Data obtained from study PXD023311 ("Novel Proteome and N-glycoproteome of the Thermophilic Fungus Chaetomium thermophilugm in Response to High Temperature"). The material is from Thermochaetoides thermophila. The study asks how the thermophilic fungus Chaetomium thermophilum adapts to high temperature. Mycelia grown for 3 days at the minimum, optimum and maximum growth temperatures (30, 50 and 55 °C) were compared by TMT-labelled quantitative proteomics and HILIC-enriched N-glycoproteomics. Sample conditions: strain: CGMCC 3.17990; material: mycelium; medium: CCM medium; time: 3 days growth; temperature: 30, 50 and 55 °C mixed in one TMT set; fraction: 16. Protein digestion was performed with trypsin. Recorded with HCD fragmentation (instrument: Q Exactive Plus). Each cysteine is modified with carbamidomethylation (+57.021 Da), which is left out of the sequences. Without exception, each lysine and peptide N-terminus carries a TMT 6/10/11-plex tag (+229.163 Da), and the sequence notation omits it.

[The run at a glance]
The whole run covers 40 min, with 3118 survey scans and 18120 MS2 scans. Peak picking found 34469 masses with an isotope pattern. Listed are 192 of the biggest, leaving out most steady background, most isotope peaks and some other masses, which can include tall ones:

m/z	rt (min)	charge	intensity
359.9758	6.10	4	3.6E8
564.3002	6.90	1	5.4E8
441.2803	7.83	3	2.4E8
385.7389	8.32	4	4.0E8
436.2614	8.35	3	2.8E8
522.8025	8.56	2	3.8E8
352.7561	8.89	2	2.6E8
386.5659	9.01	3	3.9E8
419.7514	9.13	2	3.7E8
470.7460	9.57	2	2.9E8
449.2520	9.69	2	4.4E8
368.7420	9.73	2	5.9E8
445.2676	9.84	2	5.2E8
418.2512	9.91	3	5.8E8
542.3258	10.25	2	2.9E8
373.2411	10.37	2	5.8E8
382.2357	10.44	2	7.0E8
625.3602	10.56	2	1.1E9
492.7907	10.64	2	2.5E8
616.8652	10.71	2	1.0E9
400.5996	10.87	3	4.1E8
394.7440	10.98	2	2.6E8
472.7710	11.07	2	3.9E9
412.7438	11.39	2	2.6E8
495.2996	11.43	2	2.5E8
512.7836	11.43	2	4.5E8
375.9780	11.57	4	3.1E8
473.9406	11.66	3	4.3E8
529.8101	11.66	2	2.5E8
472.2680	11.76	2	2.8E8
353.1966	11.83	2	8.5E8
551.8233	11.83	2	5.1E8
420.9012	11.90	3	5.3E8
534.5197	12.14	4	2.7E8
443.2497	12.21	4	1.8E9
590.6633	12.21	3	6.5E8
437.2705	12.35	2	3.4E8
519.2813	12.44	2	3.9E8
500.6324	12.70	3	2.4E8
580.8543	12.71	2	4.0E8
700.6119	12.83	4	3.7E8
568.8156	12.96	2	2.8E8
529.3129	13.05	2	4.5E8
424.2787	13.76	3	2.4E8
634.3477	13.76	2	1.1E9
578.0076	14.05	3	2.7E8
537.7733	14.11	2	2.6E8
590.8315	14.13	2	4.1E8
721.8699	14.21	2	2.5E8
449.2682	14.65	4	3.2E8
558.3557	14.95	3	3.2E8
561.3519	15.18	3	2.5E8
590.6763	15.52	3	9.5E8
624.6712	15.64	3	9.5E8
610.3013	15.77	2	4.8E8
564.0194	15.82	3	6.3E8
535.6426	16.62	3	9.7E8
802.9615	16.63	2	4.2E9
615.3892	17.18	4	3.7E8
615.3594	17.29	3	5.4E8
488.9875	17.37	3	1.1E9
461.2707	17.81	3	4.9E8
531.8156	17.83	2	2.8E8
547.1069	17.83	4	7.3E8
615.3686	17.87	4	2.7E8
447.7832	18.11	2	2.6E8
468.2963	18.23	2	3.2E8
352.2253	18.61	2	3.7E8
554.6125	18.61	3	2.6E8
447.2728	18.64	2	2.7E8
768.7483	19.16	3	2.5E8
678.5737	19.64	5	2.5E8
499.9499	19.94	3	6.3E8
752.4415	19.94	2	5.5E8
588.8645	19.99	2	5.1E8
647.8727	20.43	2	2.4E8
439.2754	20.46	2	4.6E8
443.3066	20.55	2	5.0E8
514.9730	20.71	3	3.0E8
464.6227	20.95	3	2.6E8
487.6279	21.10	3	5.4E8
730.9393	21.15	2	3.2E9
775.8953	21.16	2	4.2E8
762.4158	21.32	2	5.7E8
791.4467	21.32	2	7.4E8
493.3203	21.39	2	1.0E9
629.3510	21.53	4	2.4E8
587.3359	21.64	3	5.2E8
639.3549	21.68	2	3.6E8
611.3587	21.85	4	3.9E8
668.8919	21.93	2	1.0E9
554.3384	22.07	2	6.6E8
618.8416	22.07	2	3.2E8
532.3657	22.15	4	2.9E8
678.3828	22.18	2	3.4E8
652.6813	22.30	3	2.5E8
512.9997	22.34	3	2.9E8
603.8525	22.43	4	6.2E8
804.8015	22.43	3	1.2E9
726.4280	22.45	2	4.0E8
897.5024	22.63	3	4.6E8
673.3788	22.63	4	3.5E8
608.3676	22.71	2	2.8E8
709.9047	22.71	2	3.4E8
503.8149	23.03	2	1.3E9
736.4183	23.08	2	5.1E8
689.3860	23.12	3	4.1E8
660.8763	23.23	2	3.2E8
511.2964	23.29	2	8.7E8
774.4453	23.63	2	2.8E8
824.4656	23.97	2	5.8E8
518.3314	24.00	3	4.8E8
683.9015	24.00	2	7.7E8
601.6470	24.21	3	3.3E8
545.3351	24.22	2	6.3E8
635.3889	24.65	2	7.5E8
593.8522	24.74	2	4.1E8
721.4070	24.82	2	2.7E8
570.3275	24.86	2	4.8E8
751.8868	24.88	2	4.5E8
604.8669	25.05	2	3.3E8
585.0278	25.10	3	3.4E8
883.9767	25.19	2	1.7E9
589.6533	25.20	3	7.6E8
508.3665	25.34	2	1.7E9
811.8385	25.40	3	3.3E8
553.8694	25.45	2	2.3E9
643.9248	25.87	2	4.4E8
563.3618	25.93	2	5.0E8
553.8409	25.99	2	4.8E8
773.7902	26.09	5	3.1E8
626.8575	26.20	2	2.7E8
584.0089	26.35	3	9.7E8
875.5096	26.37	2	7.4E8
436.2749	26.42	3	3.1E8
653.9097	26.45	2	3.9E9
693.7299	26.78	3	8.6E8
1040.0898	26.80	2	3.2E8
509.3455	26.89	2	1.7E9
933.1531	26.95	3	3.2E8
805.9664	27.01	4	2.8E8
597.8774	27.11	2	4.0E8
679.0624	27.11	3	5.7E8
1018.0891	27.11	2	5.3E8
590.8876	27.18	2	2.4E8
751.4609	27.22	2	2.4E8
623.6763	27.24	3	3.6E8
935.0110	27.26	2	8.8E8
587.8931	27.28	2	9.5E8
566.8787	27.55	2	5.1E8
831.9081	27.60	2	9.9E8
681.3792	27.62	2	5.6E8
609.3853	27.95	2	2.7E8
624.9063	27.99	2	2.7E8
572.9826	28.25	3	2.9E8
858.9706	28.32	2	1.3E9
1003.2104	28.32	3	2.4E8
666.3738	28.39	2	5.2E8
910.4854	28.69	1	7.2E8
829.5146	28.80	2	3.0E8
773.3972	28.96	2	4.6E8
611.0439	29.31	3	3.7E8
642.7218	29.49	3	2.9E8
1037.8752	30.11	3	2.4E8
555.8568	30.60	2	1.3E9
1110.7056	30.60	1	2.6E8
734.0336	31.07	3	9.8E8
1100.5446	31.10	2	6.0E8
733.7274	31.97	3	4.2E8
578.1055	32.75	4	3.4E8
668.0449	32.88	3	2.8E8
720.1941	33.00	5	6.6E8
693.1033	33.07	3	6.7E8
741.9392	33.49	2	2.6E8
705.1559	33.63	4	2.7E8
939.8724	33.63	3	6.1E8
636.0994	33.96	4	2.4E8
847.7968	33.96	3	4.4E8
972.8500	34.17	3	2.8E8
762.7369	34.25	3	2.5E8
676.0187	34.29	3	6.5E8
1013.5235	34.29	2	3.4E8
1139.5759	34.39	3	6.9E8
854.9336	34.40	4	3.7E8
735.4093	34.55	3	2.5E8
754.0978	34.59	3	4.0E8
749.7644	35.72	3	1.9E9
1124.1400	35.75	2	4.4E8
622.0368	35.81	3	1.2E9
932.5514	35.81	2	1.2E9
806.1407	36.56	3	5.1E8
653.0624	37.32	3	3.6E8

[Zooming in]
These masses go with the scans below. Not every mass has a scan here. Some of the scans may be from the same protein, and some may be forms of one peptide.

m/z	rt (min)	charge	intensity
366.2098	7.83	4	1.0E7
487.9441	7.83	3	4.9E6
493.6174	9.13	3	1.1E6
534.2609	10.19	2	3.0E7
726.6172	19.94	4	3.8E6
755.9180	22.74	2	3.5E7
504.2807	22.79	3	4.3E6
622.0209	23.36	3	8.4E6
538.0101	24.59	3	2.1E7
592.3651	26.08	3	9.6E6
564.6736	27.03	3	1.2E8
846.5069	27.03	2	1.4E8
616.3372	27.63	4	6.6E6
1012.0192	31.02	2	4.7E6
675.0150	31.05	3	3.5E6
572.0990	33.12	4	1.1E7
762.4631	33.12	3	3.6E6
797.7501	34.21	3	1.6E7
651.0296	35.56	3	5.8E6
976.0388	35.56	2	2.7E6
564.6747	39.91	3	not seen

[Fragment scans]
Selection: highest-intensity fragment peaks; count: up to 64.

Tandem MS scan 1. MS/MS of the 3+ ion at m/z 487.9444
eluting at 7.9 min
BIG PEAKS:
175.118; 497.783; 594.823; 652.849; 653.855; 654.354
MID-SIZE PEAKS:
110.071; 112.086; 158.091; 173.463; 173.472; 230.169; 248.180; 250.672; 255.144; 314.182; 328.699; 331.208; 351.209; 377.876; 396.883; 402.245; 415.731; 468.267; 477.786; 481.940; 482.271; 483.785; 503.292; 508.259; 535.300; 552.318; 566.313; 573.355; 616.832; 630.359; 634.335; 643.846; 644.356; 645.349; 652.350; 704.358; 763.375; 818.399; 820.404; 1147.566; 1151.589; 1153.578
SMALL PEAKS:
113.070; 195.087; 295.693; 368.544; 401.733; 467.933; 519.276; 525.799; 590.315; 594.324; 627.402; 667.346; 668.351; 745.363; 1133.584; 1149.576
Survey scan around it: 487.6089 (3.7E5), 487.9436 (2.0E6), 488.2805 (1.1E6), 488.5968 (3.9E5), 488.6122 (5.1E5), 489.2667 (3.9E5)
What each peak is: 175.12 -> y1 +R | 331.21 -> y3 +GV | 468.27 -> y4 +H | 477.79 -> y6^2 +KE | 535.30 -> y7^2 +D | 508.26 -> b2 +YD | 497.78 -> b4^2 +KE | 566.31 -> b5^2 +H | 594.82 -> b6^2 +G | 644.36 -> b7^2 +V | 158.09 -> y1-17 | 314.18 -> y3-17 | 481.94 -> prec-18^3 | 482.27 -> prec-17^3 | 110.07 -> imm. H | 112.09 -> imm. R-17 | 230.17 -> intact tag
Call: YDKEHGVR
Probability correct: 99%

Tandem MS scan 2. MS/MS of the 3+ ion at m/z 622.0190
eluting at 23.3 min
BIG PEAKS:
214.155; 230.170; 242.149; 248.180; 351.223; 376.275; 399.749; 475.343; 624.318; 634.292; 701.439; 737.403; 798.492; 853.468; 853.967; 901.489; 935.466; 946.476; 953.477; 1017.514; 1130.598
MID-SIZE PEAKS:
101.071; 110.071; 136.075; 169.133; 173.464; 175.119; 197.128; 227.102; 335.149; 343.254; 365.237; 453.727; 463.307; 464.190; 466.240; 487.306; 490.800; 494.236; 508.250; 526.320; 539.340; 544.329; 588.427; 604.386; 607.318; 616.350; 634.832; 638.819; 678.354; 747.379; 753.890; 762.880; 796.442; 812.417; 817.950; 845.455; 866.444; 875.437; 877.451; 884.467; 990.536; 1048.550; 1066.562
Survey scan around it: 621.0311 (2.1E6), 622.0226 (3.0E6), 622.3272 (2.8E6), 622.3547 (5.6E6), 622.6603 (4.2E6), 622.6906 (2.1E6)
What each peak is: 376.28 -> y1 +K | 475.34 -> y2 +V | 604.39 -> y3 +E | 701.44 -> y4 +P | 351.22 -> y4^2 | 798.49 -> y5 +P | 399.75 -> y5^2 | 624.32 -> b4 | 737.40 -> b5 +I | 866.44 -> b6 +E | 953.48 -> b7 +S | 1066.56 -> b8 +L | 490.80 -> y7-18^2 | 935.47 -> b7-18 | 1048.55 -> b8-18 | 616.35 -> prec-17^3 | 136.08 -> imm. Y | 230.17 -> intact tag
Call: SSGYIESLPPEVK
Probability correct: 99%

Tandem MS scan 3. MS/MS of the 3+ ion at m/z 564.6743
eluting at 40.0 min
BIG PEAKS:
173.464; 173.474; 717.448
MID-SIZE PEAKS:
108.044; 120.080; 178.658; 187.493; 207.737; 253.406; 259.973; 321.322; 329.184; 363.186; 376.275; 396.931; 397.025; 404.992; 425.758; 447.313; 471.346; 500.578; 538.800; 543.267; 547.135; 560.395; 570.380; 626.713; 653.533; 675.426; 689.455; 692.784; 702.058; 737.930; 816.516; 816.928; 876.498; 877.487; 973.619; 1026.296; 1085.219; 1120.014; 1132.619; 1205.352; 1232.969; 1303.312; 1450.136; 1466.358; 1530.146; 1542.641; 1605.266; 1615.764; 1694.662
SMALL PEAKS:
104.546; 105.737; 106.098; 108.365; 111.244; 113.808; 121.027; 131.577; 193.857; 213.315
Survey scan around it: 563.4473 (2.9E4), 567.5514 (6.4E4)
What each peak is: 376.28 -> y1 +K | 447.31 -> y2 +A | 560.40 -> y3 +L | 675.43 -> y4 +D | 876.50 -> y7 +GGS | 570.38 -> b4 | 717.45 -> b5 +F | 816.52 -> b6 +V | 1132.62 -> b10 | 689.46 -> a5 | 120.08 -> imm. F
Call: VAIGFVGGSDLAK
Probability correct: 99%

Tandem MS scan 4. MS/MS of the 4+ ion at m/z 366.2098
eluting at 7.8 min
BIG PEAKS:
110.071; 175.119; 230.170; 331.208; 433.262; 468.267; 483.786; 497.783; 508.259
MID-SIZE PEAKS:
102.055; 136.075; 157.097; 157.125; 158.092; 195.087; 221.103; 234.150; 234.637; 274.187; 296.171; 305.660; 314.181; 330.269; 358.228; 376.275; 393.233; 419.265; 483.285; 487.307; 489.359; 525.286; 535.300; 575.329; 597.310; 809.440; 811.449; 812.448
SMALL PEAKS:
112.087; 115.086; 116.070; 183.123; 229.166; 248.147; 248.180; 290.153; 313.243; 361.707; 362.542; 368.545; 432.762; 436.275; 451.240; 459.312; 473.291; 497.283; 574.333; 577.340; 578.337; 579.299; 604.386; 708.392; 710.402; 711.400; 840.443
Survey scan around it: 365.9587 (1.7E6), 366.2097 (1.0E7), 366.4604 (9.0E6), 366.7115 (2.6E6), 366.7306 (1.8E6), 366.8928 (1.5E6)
The same neutral mass as scan 1, in a different charge state and at about the same time. Recurring here: scan 1's b2, b4^2, y1, y3, y4 and y7^2.
What each peak is: 175.12 -> y1 +R | 274.19 -> y2 +V | 331.21 -> y3 +G | 468.27 -> y4 +H | 234.64 -> y4^2 | 597.31 -> y5 +E | 535.30 -> y7^2 +DK | 393.23 -> b1 +Y | 508.26 -> b2 +D | 433.26 -> b3^2 +K | 497.78 -> b4^2 +E | 158.09 -> y1-17 | 314.18 -> y3-17 | 451.24 -> y4-17 | 579.30 -> y5-18 | 290.15 -> y5-18^2 | 361.71 -> prec-18^4 | 157.10 -> internal-GV | 195.09 -> internal-HG | 459.31 -> internal-KE-28 | 473.29 -> internal-DK | 487.31 -> internal-KE | 102.06 -> imm. E | 110.07 -> imm. H | 112.09 -> imm. R-17 | 136.08 -> imm. Y | 230.17 -> intact tag
Call: YDKEHGVR
Probability correct: 99%

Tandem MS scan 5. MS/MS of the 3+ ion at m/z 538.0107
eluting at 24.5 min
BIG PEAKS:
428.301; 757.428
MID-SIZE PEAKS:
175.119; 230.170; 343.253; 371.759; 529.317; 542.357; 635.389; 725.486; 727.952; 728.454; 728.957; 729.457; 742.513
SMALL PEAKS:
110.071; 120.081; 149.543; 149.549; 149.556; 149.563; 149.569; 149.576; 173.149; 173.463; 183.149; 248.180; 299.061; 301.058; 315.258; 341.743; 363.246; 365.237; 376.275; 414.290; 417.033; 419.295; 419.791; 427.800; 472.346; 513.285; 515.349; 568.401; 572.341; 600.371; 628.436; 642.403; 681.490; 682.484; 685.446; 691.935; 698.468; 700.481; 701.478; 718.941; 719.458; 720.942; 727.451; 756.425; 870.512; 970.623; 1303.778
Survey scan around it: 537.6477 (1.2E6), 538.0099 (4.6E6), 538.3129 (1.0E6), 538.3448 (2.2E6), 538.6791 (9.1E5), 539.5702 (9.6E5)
What each peak is: 175.12 -> y1 +R | 742.51 -> y4 +PIK | 371.76 -> y4^2 | 428.30 -> y5^2 +I | 970.62 -> y6 +D | 542.36 -> y7^2 +L | 635.39 -> y9^2 +AD | 343.25 -> b1 +I | 414.29 -> b2 +A | 529.32 -> b3 +D | 642.40 -> b4 +L | 757.43 -> b5 +D | 870.51 -> b6 +I | 719.46 -> b9^2 +PIK | 515.35 -> y2-17 | 628.44 -> y3-17 | 725.49 -> y4-17 | 363.25 -> y4-17^2 | 419.79 -> y5-17^2 | 315.26 -> a1 | 568.40 -> internal-PIK | 681.49 -> internal-IPIK | 230.17 -> intact tag
Call: IADLDIPIKR
Probability correct: 99%

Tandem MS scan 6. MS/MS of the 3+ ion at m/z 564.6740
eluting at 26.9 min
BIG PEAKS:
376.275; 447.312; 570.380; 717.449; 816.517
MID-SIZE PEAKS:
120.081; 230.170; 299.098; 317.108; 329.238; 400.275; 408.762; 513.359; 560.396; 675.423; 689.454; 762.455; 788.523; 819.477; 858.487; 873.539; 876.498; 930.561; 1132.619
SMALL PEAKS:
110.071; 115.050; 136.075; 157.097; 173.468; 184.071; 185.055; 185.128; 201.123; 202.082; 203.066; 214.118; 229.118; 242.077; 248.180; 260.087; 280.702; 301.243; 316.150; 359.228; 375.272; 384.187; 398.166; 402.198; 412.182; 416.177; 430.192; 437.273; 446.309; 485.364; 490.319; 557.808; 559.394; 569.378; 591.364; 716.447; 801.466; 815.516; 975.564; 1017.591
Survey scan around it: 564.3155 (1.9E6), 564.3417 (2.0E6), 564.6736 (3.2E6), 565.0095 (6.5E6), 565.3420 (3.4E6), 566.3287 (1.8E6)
Same precursor as scan 3, but 13 min earlier. Shared peaks include that scan's b5, b6, b10, y1, y2, y3, y4 and y7.
What each peak is: 376.28 -> y1 +K | 447.31 -> y2 +A | 560.40 -> y3 +L | 280.70 -> y3^2 | 675.42 -> y4 +D | 762.46 -> y5 +S | 819.48 -> y6 +G | 876.50 -> y7 +G | 975.56 -> y8 +V | 329.24 -> b1 +V | 400.28 -> b2 +A | 513.36 -> b3 +I | 570.38 -> b4 +G | 717.45 -> b5 +F | 816.52 -> b6 +V | 873.54 -> b7 +G | 930.56 -> b8 +G | 1017.59 -> b9 +S | 1132.62 -> b10 +D | 801.47 -> y6-18 | 858.49 -> y7-18 | 301.24 -> a1 | 485.36 -> a3 | 689.45 -> a5 | 788.52 -> a6 | 115.05 -> internal-GG | 157.10 -> internal-VG | 184.07 -> internal-GGS-18 | 185.06 -> internal-SD-18 | 185.13 -> internal-AI | 201.12 -> internal-DL-28 | 202.08 -> internal-GGS | 203.07 -> internal-SD | 214.12 -> internal-VGG | 229.12 -> internal-DL | 242.08 -> internal-GSD-18 | 260.09 -> internal-GSD | 316.15 -> internal-SDL | 317.11 -> internal-GGSD | 120.08 -> imm. F | 230.17 -> intact tag
Call: VAIGFVGGSDLAK
Probability correct: 99%

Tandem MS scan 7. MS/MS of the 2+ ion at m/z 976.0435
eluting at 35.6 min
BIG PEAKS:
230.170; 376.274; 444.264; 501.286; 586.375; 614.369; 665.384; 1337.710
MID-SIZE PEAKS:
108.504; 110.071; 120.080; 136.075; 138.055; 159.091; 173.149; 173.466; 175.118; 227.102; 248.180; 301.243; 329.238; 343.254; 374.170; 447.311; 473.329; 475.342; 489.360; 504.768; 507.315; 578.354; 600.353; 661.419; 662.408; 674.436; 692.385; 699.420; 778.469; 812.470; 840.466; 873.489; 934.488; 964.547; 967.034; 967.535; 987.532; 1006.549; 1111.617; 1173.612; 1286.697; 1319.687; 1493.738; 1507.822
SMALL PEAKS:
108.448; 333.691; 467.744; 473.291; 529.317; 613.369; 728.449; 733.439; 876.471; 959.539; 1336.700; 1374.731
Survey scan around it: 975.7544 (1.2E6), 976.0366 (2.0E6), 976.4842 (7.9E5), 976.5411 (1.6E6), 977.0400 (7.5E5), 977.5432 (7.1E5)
What each peak is: 376.27 -> y1 +K | 507.32 -> y2 +M | 578.35 -> y3 +A | 665.38 -> y4 +S | 778.47 -> y5 +L | 964.55 -> y6 +W | 1111.62 -> y7 +F | 1337.71 -> y9 +PE | 1507.82 -> y11 +GI | 329.24 -> b1 +V | 444.26 -> b2 +N[Deamidated] | 501.29 -> b3 +G | 614.37 -> b4 +I | 840.47 -> b6 +PE | 987.53 -> b7 +F | 1173.61 -> b8 +W | 1286.70 -> b9 +L | 301.24 -> a1 | 473.29 -> a3 | 586.38 -> a4 | 812.47 -> a6 | 959.54 -> a7 | 967.03 -> prec-18^2 | 967.54 -> prec-17^2 | 227.10 -> internal-PE | 374.17 -> internal-PEF | 120.08 -> imm. F | 159.09 -> imm. W | 230.17 -> intact tag
Call: VN[Deamidated]GIPEFWLSAMK
Probability correct: 99%

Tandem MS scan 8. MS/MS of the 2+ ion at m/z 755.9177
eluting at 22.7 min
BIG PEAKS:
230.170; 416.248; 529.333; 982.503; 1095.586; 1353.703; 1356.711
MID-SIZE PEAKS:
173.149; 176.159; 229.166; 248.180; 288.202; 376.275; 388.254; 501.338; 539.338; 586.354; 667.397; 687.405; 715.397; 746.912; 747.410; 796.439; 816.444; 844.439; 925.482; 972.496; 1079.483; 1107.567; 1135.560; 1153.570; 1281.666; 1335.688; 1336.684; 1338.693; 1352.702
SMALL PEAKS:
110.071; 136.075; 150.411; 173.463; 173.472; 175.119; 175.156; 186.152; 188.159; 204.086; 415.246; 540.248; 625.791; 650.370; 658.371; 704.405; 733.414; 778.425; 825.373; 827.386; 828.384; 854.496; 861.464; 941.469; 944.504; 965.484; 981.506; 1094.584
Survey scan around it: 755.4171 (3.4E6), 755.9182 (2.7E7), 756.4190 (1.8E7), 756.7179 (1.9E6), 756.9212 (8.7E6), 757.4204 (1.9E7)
What each peak is: 376.28 -> y1 +K | 539.34 -> y2 +Y | 667.40 -> y3 +Q | 796.44 -> y4 +E | 925.48 -> y5 +E | 982.50 -> y6 +G | 1095.59 -> y7 +I | 416.25 -> b1 +W | 529.33 -> b2 +I | 586.35 -> b3 +G | 715.40 -> b4 +E | 844.44 -> b5 +E | 972.50 -> b6 +Q | 1135.56 -> b7 +Y | 650.37 -> y3-17 | 778.43 -> y4-18 | 965.48 -> y6-17 | 388.25 -> a1 | 501.34 -> a2 | 687.41 -> a4 | 816.44 -> a5 | 944.50 -> a6 | 1107.57 -> a7 | 746.91 -> prec-18^2 | 747.41 -> prec-17^2 | 136.08 -> imm. Y | 230.17 -> intact tag
Call: WIGEEQYK
Probability correct: 99%

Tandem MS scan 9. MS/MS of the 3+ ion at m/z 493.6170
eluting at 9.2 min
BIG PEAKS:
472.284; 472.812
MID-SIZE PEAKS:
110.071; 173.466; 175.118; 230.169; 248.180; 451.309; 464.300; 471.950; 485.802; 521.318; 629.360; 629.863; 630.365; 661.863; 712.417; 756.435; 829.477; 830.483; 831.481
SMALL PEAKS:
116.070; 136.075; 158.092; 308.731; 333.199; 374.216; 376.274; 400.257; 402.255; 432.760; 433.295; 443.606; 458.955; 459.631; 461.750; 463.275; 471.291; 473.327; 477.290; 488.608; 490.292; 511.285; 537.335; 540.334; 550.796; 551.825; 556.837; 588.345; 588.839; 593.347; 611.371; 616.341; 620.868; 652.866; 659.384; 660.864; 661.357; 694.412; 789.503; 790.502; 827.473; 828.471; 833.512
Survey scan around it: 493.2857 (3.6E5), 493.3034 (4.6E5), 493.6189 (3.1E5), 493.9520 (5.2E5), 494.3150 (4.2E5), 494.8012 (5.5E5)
What each peak is: 175.12 -> y1 +R | 374.22 -> y3 +AQ | 616.34 -> y5 +LE | 551.83 -> y7^2 +KE | 588.84 -> b6^2 | 652.87 -> b7^2 +Q | 158.09 -> y1-17 | 472.28 -> prec-64^3 | 230.17 -> intact tag
Call: M[Oxidation]KELEAQR
Probability correct: 70%

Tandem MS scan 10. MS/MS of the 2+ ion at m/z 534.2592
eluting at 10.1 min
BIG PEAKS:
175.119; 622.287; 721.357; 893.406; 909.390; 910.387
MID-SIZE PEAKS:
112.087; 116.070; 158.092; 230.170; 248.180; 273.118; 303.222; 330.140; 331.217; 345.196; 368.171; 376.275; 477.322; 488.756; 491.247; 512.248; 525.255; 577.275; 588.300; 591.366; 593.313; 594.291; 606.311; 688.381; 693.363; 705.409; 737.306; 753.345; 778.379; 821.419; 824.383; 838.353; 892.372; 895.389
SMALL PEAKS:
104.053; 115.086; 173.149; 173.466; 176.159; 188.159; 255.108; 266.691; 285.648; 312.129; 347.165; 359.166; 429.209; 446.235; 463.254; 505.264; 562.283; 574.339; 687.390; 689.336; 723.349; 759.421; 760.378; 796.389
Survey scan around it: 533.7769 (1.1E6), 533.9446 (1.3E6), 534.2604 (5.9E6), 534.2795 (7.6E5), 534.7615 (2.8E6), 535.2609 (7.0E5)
What each peak is: 175.12 -> y1 +R | 347.17 -> y3 +GD | 446.24 -> y4 +V | 577.28 -> y5 +M | 737.31 -> y6 +C | 331.22 -> b1 +T | 491.25 -> b2 +C | 622.29 -> b3 +M | 721.36 -> b4 +V | 778.38 -> b5 +G | 893.41 -> b6 +D | 158.09 -> y1-17 | 273.12 -> y2-17 | 330.14 -> y3-17 | 429.21 -> y4-17 | 303.22 -> a1 | 463.25 -> a2 | 594.29 -> a3 | 693.36 -> a4 | 525.26 -> prec-18^2 | 104.05 -> imm. M | 112.09 -> imm. R-17 | 230.17 -> intact tag
Call: TCMVGDR
Probability correct: 99%

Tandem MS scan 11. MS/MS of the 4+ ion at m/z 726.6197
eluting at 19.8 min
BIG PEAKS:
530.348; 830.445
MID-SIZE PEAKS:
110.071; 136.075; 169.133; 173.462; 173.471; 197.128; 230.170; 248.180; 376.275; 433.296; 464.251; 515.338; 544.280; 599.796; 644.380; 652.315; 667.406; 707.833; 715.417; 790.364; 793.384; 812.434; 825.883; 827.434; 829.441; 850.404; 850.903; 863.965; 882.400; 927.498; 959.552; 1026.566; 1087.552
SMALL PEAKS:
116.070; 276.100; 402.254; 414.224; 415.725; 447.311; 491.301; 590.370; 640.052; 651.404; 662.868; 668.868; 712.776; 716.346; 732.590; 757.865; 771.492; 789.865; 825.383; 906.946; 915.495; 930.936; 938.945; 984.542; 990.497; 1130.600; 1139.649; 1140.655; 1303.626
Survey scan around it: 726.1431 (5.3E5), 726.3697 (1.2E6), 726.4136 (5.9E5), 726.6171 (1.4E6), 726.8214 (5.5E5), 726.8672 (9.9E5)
What each peak is: no assignments
Call: none found

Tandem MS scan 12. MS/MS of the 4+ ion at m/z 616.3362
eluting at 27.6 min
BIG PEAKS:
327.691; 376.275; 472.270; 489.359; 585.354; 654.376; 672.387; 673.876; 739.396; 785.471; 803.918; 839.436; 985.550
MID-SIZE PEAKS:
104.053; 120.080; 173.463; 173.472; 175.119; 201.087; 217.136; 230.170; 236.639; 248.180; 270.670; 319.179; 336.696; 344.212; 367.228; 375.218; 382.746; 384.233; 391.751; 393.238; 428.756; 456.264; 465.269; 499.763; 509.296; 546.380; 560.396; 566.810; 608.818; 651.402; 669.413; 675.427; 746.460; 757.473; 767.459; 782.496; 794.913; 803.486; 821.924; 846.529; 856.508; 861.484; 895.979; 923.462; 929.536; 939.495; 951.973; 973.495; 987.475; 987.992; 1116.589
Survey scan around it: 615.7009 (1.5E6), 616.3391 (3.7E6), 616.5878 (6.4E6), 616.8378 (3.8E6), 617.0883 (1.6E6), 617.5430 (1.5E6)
What each peak is: 376.28 -> y1 +K | 489.36 -> y2 +L | 560.40 -> y3 +A | 746.46 -> y5 +EG | 861.48 -> y6 +D | 509.30 -> y7^2 +R | 566.81 -> y8^2 +D | 673.88 -> y10^2 +IT | 739.40 -> y11^2 +M | 803.92 -> y12^2 +E | 839.44 -> y13^2 +A | 895.98 -> y14^2 +L | 939.50 -> y15^2 +S | 344.21 -> b1 +N | 472.27 -> b2 +Q | 585.35 -> b3 +I | 672.39 -> b4 +S | 785.47 -> b5 +L | 856.51 -> b6 +A | 985.55 -> b7 +E | 1116.59 -> b8 +M | 923.46 -> b14^2 | 951.97 -> b15^2 +G | 608.82 -> y9-17^2 | 794.91 -> y12-18^2 | 654.38 -> b4-18 | 767.46 -> b5-18 | 757.47 -> a5 | 201.09 -> internal-AE | 104.05 -> imm. M | 230.17 -> intact tag
Call: NQISLAEMITDRDEGALK
Probability correct: 99%
Probable co-eluting peptide: LPAGTLM[Oxidation]LGAEGIK, 3+, precursor 615.70. Ions: 546.38 -> y3 | 669.41 -> b5 | 675.43 -> y4 | 782.50 -> b6 | 803.49 -> y6 | 929.54 -> b7

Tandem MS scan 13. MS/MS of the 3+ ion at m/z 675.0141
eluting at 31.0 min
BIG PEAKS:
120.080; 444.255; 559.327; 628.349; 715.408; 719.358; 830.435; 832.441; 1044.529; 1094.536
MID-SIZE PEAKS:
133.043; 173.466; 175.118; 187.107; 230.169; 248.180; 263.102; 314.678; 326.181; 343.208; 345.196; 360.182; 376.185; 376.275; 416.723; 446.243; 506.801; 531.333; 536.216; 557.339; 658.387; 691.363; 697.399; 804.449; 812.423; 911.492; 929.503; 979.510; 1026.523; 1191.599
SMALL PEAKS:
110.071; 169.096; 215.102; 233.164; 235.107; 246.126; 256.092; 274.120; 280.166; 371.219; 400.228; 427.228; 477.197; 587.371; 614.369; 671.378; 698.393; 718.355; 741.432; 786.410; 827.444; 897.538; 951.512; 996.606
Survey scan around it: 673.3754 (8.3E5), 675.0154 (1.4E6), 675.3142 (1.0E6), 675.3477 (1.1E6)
What each peak is: 175.12 -> y1 +R | 343.21 -> y3 +PA | 444.26 -> y4 +T | 557.34 -> y5 +L | 658.39 -> y6 +T | 715.41 -> y7 +G | 830.44 -> y8 +D | 929.50 -> y9 +V | 1044.53 -> y10 +D | 1191.60 -> y11 +F | 345.20 -> b1 +N[Deamidated] | 446.24 -> b2 +T | 559.33 -> b3 +I | 719.36 -> b4 +C | 832.44 -> b5 +L | 979.51 -> b6 +F | 1094.54 -> b7 +D | 326.18 -> y3-17 | 427.23 -> y4-17 | 697.40 -> y7-18 | 812.42 -> y8-18 | 911.49 -> y9-18 | 1026.52 -> y10-18 | 531.33 -> a3 | 691.36 -> a4 | 804.45 -> a5 | 951.51 -> a6 | 169.10 -> internal-PA | 187.11 -> internal-DV-28 | 215.10 -> internal-DV | 235.11 -> internal-FD-28 | 246.13 -> internal-IC-28 | 263.10 -> internal-FD | 274.12 -> internal-IC | 376.19 -> internal-LFD | 477.20 -> internal-FDVD | 536.22 -> internal-CLFD | 120.08 -> imm. F | 133.04 -> imm. C(cam) | 230.17 -> intact tag
Call: N[Deamidated]TICLFDVDGTLTPAR
Probability correct: 99%

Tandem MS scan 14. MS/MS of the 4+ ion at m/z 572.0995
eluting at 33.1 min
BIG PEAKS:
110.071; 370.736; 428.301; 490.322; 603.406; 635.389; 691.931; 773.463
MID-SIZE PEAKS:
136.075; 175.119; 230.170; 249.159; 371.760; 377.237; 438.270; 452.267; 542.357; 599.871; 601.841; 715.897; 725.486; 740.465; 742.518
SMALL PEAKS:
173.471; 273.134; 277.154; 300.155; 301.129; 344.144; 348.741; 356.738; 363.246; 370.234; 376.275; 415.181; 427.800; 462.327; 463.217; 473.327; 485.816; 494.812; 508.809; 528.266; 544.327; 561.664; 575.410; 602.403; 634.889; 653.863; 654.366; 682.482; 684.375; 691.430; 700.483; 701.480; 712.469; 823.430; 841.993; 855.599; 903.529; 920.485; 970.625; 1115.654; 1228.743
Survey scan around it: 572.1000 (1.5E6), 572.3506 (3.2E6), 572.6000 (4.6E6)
Against scan 5, the neutral mass is about 673.36 Da heavier. The peaks in common include that scan's y1, y4, y4^2, y5^2, y6, y7^2 and y9^2.
What each peak is: 175.12 -> y1 +R | 742.52 -> y4 +PIK | 371.76 -> y4^2 | 855.60 -> y5 +I | 428.30 -> y5^2 | 970.63 -> y6 +D | 485.82 -> y6^2 | 542.36 -> y7^2 +L | 599.87 -> y8^2 +D | 635.39 -> y9^2 +A | 691.93 -> y10^2 +I | 773.46 -> y11^2 +Y | 841.99 -> y12^2 +H | 561.66 -> y12^3 | 377.24 -> b1 +F | 490.32 -> b2 +I | 603.41 -> b3 +L | 740.47 -> b4 +H | 370.74 -> b4^2 | 903.53 -> b5 +Y | 452.27 -> b5^2 | 508.81 -> b6^2 +I | 544.33 -> b7^2 +A | 601.84 -> b8^2 +D | 715.90 -> b10^2 +LD | 725.49 -> y4-17 | 363.25 -> y4-17^2 | 462.33 -> a2 | 575.41 -> a3 | 712.47 -> a4 | 249.16 -> internal-YI-28 | 273.13 -> internal-HY-28 | 277.15 -> internal-YI | 300.16 -> internal-IAD | 301.13 -> internal-HY | 344.14 -> internal-DLD | 415.18 -> internal-ADLD | 463.22 -> internal-YIAD | 110.07 -> imm. H | 136.08 -> imm. Y | 230.17 -> intact tag
Call: FILHYIADLDIPIKR
Probability correct: 99%

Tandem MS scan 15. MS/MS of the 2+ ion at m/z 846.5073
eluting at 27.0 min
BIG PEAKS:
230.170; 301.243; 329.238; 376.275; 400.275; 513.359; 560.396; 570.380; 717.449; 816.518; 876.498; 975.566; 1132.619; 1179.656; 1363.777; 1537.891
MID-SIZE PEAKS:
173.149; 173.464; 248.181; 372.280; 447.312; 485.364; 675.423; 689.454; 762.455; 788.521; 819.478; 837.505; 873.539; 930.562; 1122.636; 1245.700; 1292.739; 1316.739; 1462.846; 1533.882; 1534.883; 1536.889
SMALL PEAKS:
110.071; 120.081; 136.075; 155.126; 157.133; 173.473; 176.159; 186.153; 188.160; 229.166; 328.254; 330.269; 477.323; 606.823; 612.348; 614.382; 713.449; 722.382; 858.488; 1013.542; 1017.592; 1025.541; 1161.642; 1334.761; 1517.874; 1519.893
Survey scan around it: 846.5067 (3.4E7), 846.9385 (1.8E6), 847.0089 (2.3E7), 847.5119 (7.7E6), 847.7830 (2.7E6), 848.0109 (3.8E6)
The same neutral mass as scan 6, at another charge and at about the same time. Shared peaks include scan 6's y1, y2, y3, y4, y5, y6, y7 and y8.
What each peak is: 376.28 -> y1 +K | 447.31 -> y2 +A | 560.40 -> y3 +L | 675.42 -> y4 +D | 762.46 -> y5 +S | 819.48 -> y6 +G | 876.50 -> y7 +G | 975.57 -> y8 +V | 1122.64 -> y9 +F | 1179.66 -> y10 +G | 1292.74 -> y11 +I | 1363.78 -> y12 +A | 329.24 -> b1 +V | 400.28 -> b2 +A | 513.36 -> b3 +I | 570.38 -> b4 +G | 717.45 -> b5 +F | 816.52 -> b6 +V | 873.54 -> b7 +G | 930.56 -> b8 +G | 1017.59 -> b9 +S | 1132.62 -> b10 +D | 1245.70 -> b11 +L | 1316.74 -> b12 +A | 858.49 -> y7-18 | 1161.64 -> y10-18 | 301.24 -> a1 | 372.28 -> a2 | 485.36 -> a3 | 689.45 -> a5 | 788.52 -> a6 | 837.51 -> prec-18^2 | 120.08 -> imm. F | 230.17 -> intact tag
Call: VAIGFVGGSDLAK
Probability correct: 99%

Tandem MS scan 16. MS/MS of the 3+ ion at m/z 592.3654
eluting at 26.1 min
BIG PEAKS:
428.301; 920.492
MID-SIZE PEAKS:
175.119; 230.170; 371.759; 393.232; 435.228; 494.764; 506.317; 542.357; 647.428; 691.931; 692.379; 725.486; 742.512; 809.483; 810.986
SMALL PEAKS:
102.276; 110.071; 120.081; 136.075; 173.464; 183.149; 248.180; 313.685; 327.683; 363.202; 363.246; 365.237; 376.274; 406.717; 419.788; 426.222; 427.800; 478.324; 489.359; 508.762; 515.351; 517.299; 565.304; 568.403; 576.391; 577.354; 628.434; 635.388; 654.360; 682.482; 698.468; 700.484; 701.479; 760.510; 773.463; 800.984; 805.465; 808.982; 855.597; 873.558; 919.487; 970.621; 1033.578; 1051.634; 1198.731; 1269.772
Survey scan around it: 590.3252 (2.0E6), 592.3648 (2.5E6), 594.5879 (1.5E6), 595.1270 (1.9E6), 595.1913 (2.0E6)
Against scan 5, the neutral mass is about 163.06 Da heavier. The peaks in common include scan 5's y1, y4, y4^2, y5^2, y6, y7^2 and y9^2. Moved by the same mass: that scan's b1 to 506.32 (b2 here), b2 to 577.35 (b3 here), b3 to 692.38 (b4 here), b4 to 805.47 (b5 here), b5 to 920.49 (b6 here).
What each peak is: 175.12 -> y1 +R | 742.51 -> y4 +PIK | 371.76 -> y4^2 | 855.60 -> y5 +I | 428.30 -> y5^2 | 970.62 -> y6 +D | 542.36 -> y7^2 +L | 1198.73 -> y8 +D | 1269.77 -> y9 +A | 635.39 -> y9^2 | 691.93 -> y10^2 +I | 393.23 -> b1 +Y | 506.32 -> b2 +I | 577.35 -> b3 +A | 692.38 -> b4 +D | 805.47 -> b5 +L | 920.49 -> b6 +D | 1033.58 -> b7 +I | 800.98 -> b10^2 +PIK | 515.35 -> y2-17 | 628.43 -> y3-17 | 725.49 -> y4-17 | 363.25 -> y4-17^2 | 419.79 -> y5-17^2 | 365.24 -> a1 | 478.32 -> a2 | 568.40 -> internal-PIK | 136.08 -> imm. Y | 230.17 -> intact tag
Call: YIADLDIPIKR
Probability correct: 99%

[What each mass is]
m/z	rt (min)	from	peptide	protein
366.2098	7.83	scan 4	YDKEHGVR	Phosphomannomutase (G0SBJ8)
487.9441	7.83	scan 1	YDKEHGVR	Phosphomannomutase (G0SBJ8)
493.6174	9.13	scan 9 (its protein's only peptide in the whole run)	M[Oxidation]KELEAQR (uncertain)	DNA 5'-3' helicase (G0RZH0), if the peptide is right (rests on one peptide)
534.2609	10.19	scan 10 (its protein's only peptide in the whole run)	TCMVGDR	4-nitrophenylphosphatase (G0S5Y7) (rests on one peptide)
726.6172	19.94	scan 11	unknown	-
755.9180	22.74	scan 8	WIGEEQYK	Phosphomannomutase (G0SBJ8)
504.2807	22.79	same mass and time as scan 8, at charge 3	WIGEEQYK	Phosphomannomutase (G0SBJ8)
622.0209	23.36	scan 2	SSGYIESLPPEVK	Putative nucleosome assembly protein (G0S7G8)
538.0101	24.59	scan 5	IADLDIPIKR	Phosphomannomutase (G0SBJ8)
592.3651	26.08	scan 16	YIADLDIPIKR	Phosphomannomutase (G0SBJ8)
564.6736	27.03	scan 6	VAIGFVGGSDLAK	Phosphomannomutase (G0SBJ8)
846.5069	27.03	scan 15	VAIGFVGGSDLAK	Phosphomannomutase (G0SBJ8)
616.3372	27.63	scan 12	NQISLAEMITDRDEGALK	Putative nucleosome assembly protein (G0S7G8)
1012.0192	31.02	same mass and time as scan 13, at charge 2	N[Deamidated]TICLFDVDGTLTPAR	Phosphomannomutase (G0SBJ8)
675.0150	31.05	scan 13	N[Deamidated]TICLFDVDGTLTPAR	Phosphomannomutase (G0SBJ8)
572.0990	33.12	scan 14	FILHYIADLDIPIKR	Phosphomannomutase (G0SBJ8)
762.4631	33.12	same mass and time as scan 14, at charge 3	FILHYIADLDIPIKR	Phosphomannomutase (G0SBJ8)
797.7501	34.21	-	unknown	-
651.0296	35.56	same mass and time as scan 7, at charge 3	VN[Deamidated]GIPEFWLSAMK	Putative nucleosome assembly protein (G0S7G8)
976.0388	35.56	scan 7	VN[Deamidated]GIPEFWLSAMK	Putative nucleosome assembly protein (G0S7G8)
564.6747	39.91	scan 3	VAIGFVGGSDLAK	Phosphomannomutase (G0SBJ8)

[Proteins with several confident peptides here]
- Scans 1, 3, 4, 5, 6, 8, 13, 14, 15 and 16: 7 peptides of Phosphomannomutase (CTHT_0053830, G0SBJ8, Chaetomium thermophilum). These scans cover residues 15-30, 48-60, 102-109, 114-128 and 159-166 of its 266 residues.
- Scans 2, 7 and 12: 3 peptides of Putative nucleosome assembly protein (CTHT_0028090, G0S7G8, Chaetomium thermophilum). These scans cover residues 75-87 and 177-207 of its 408 residues.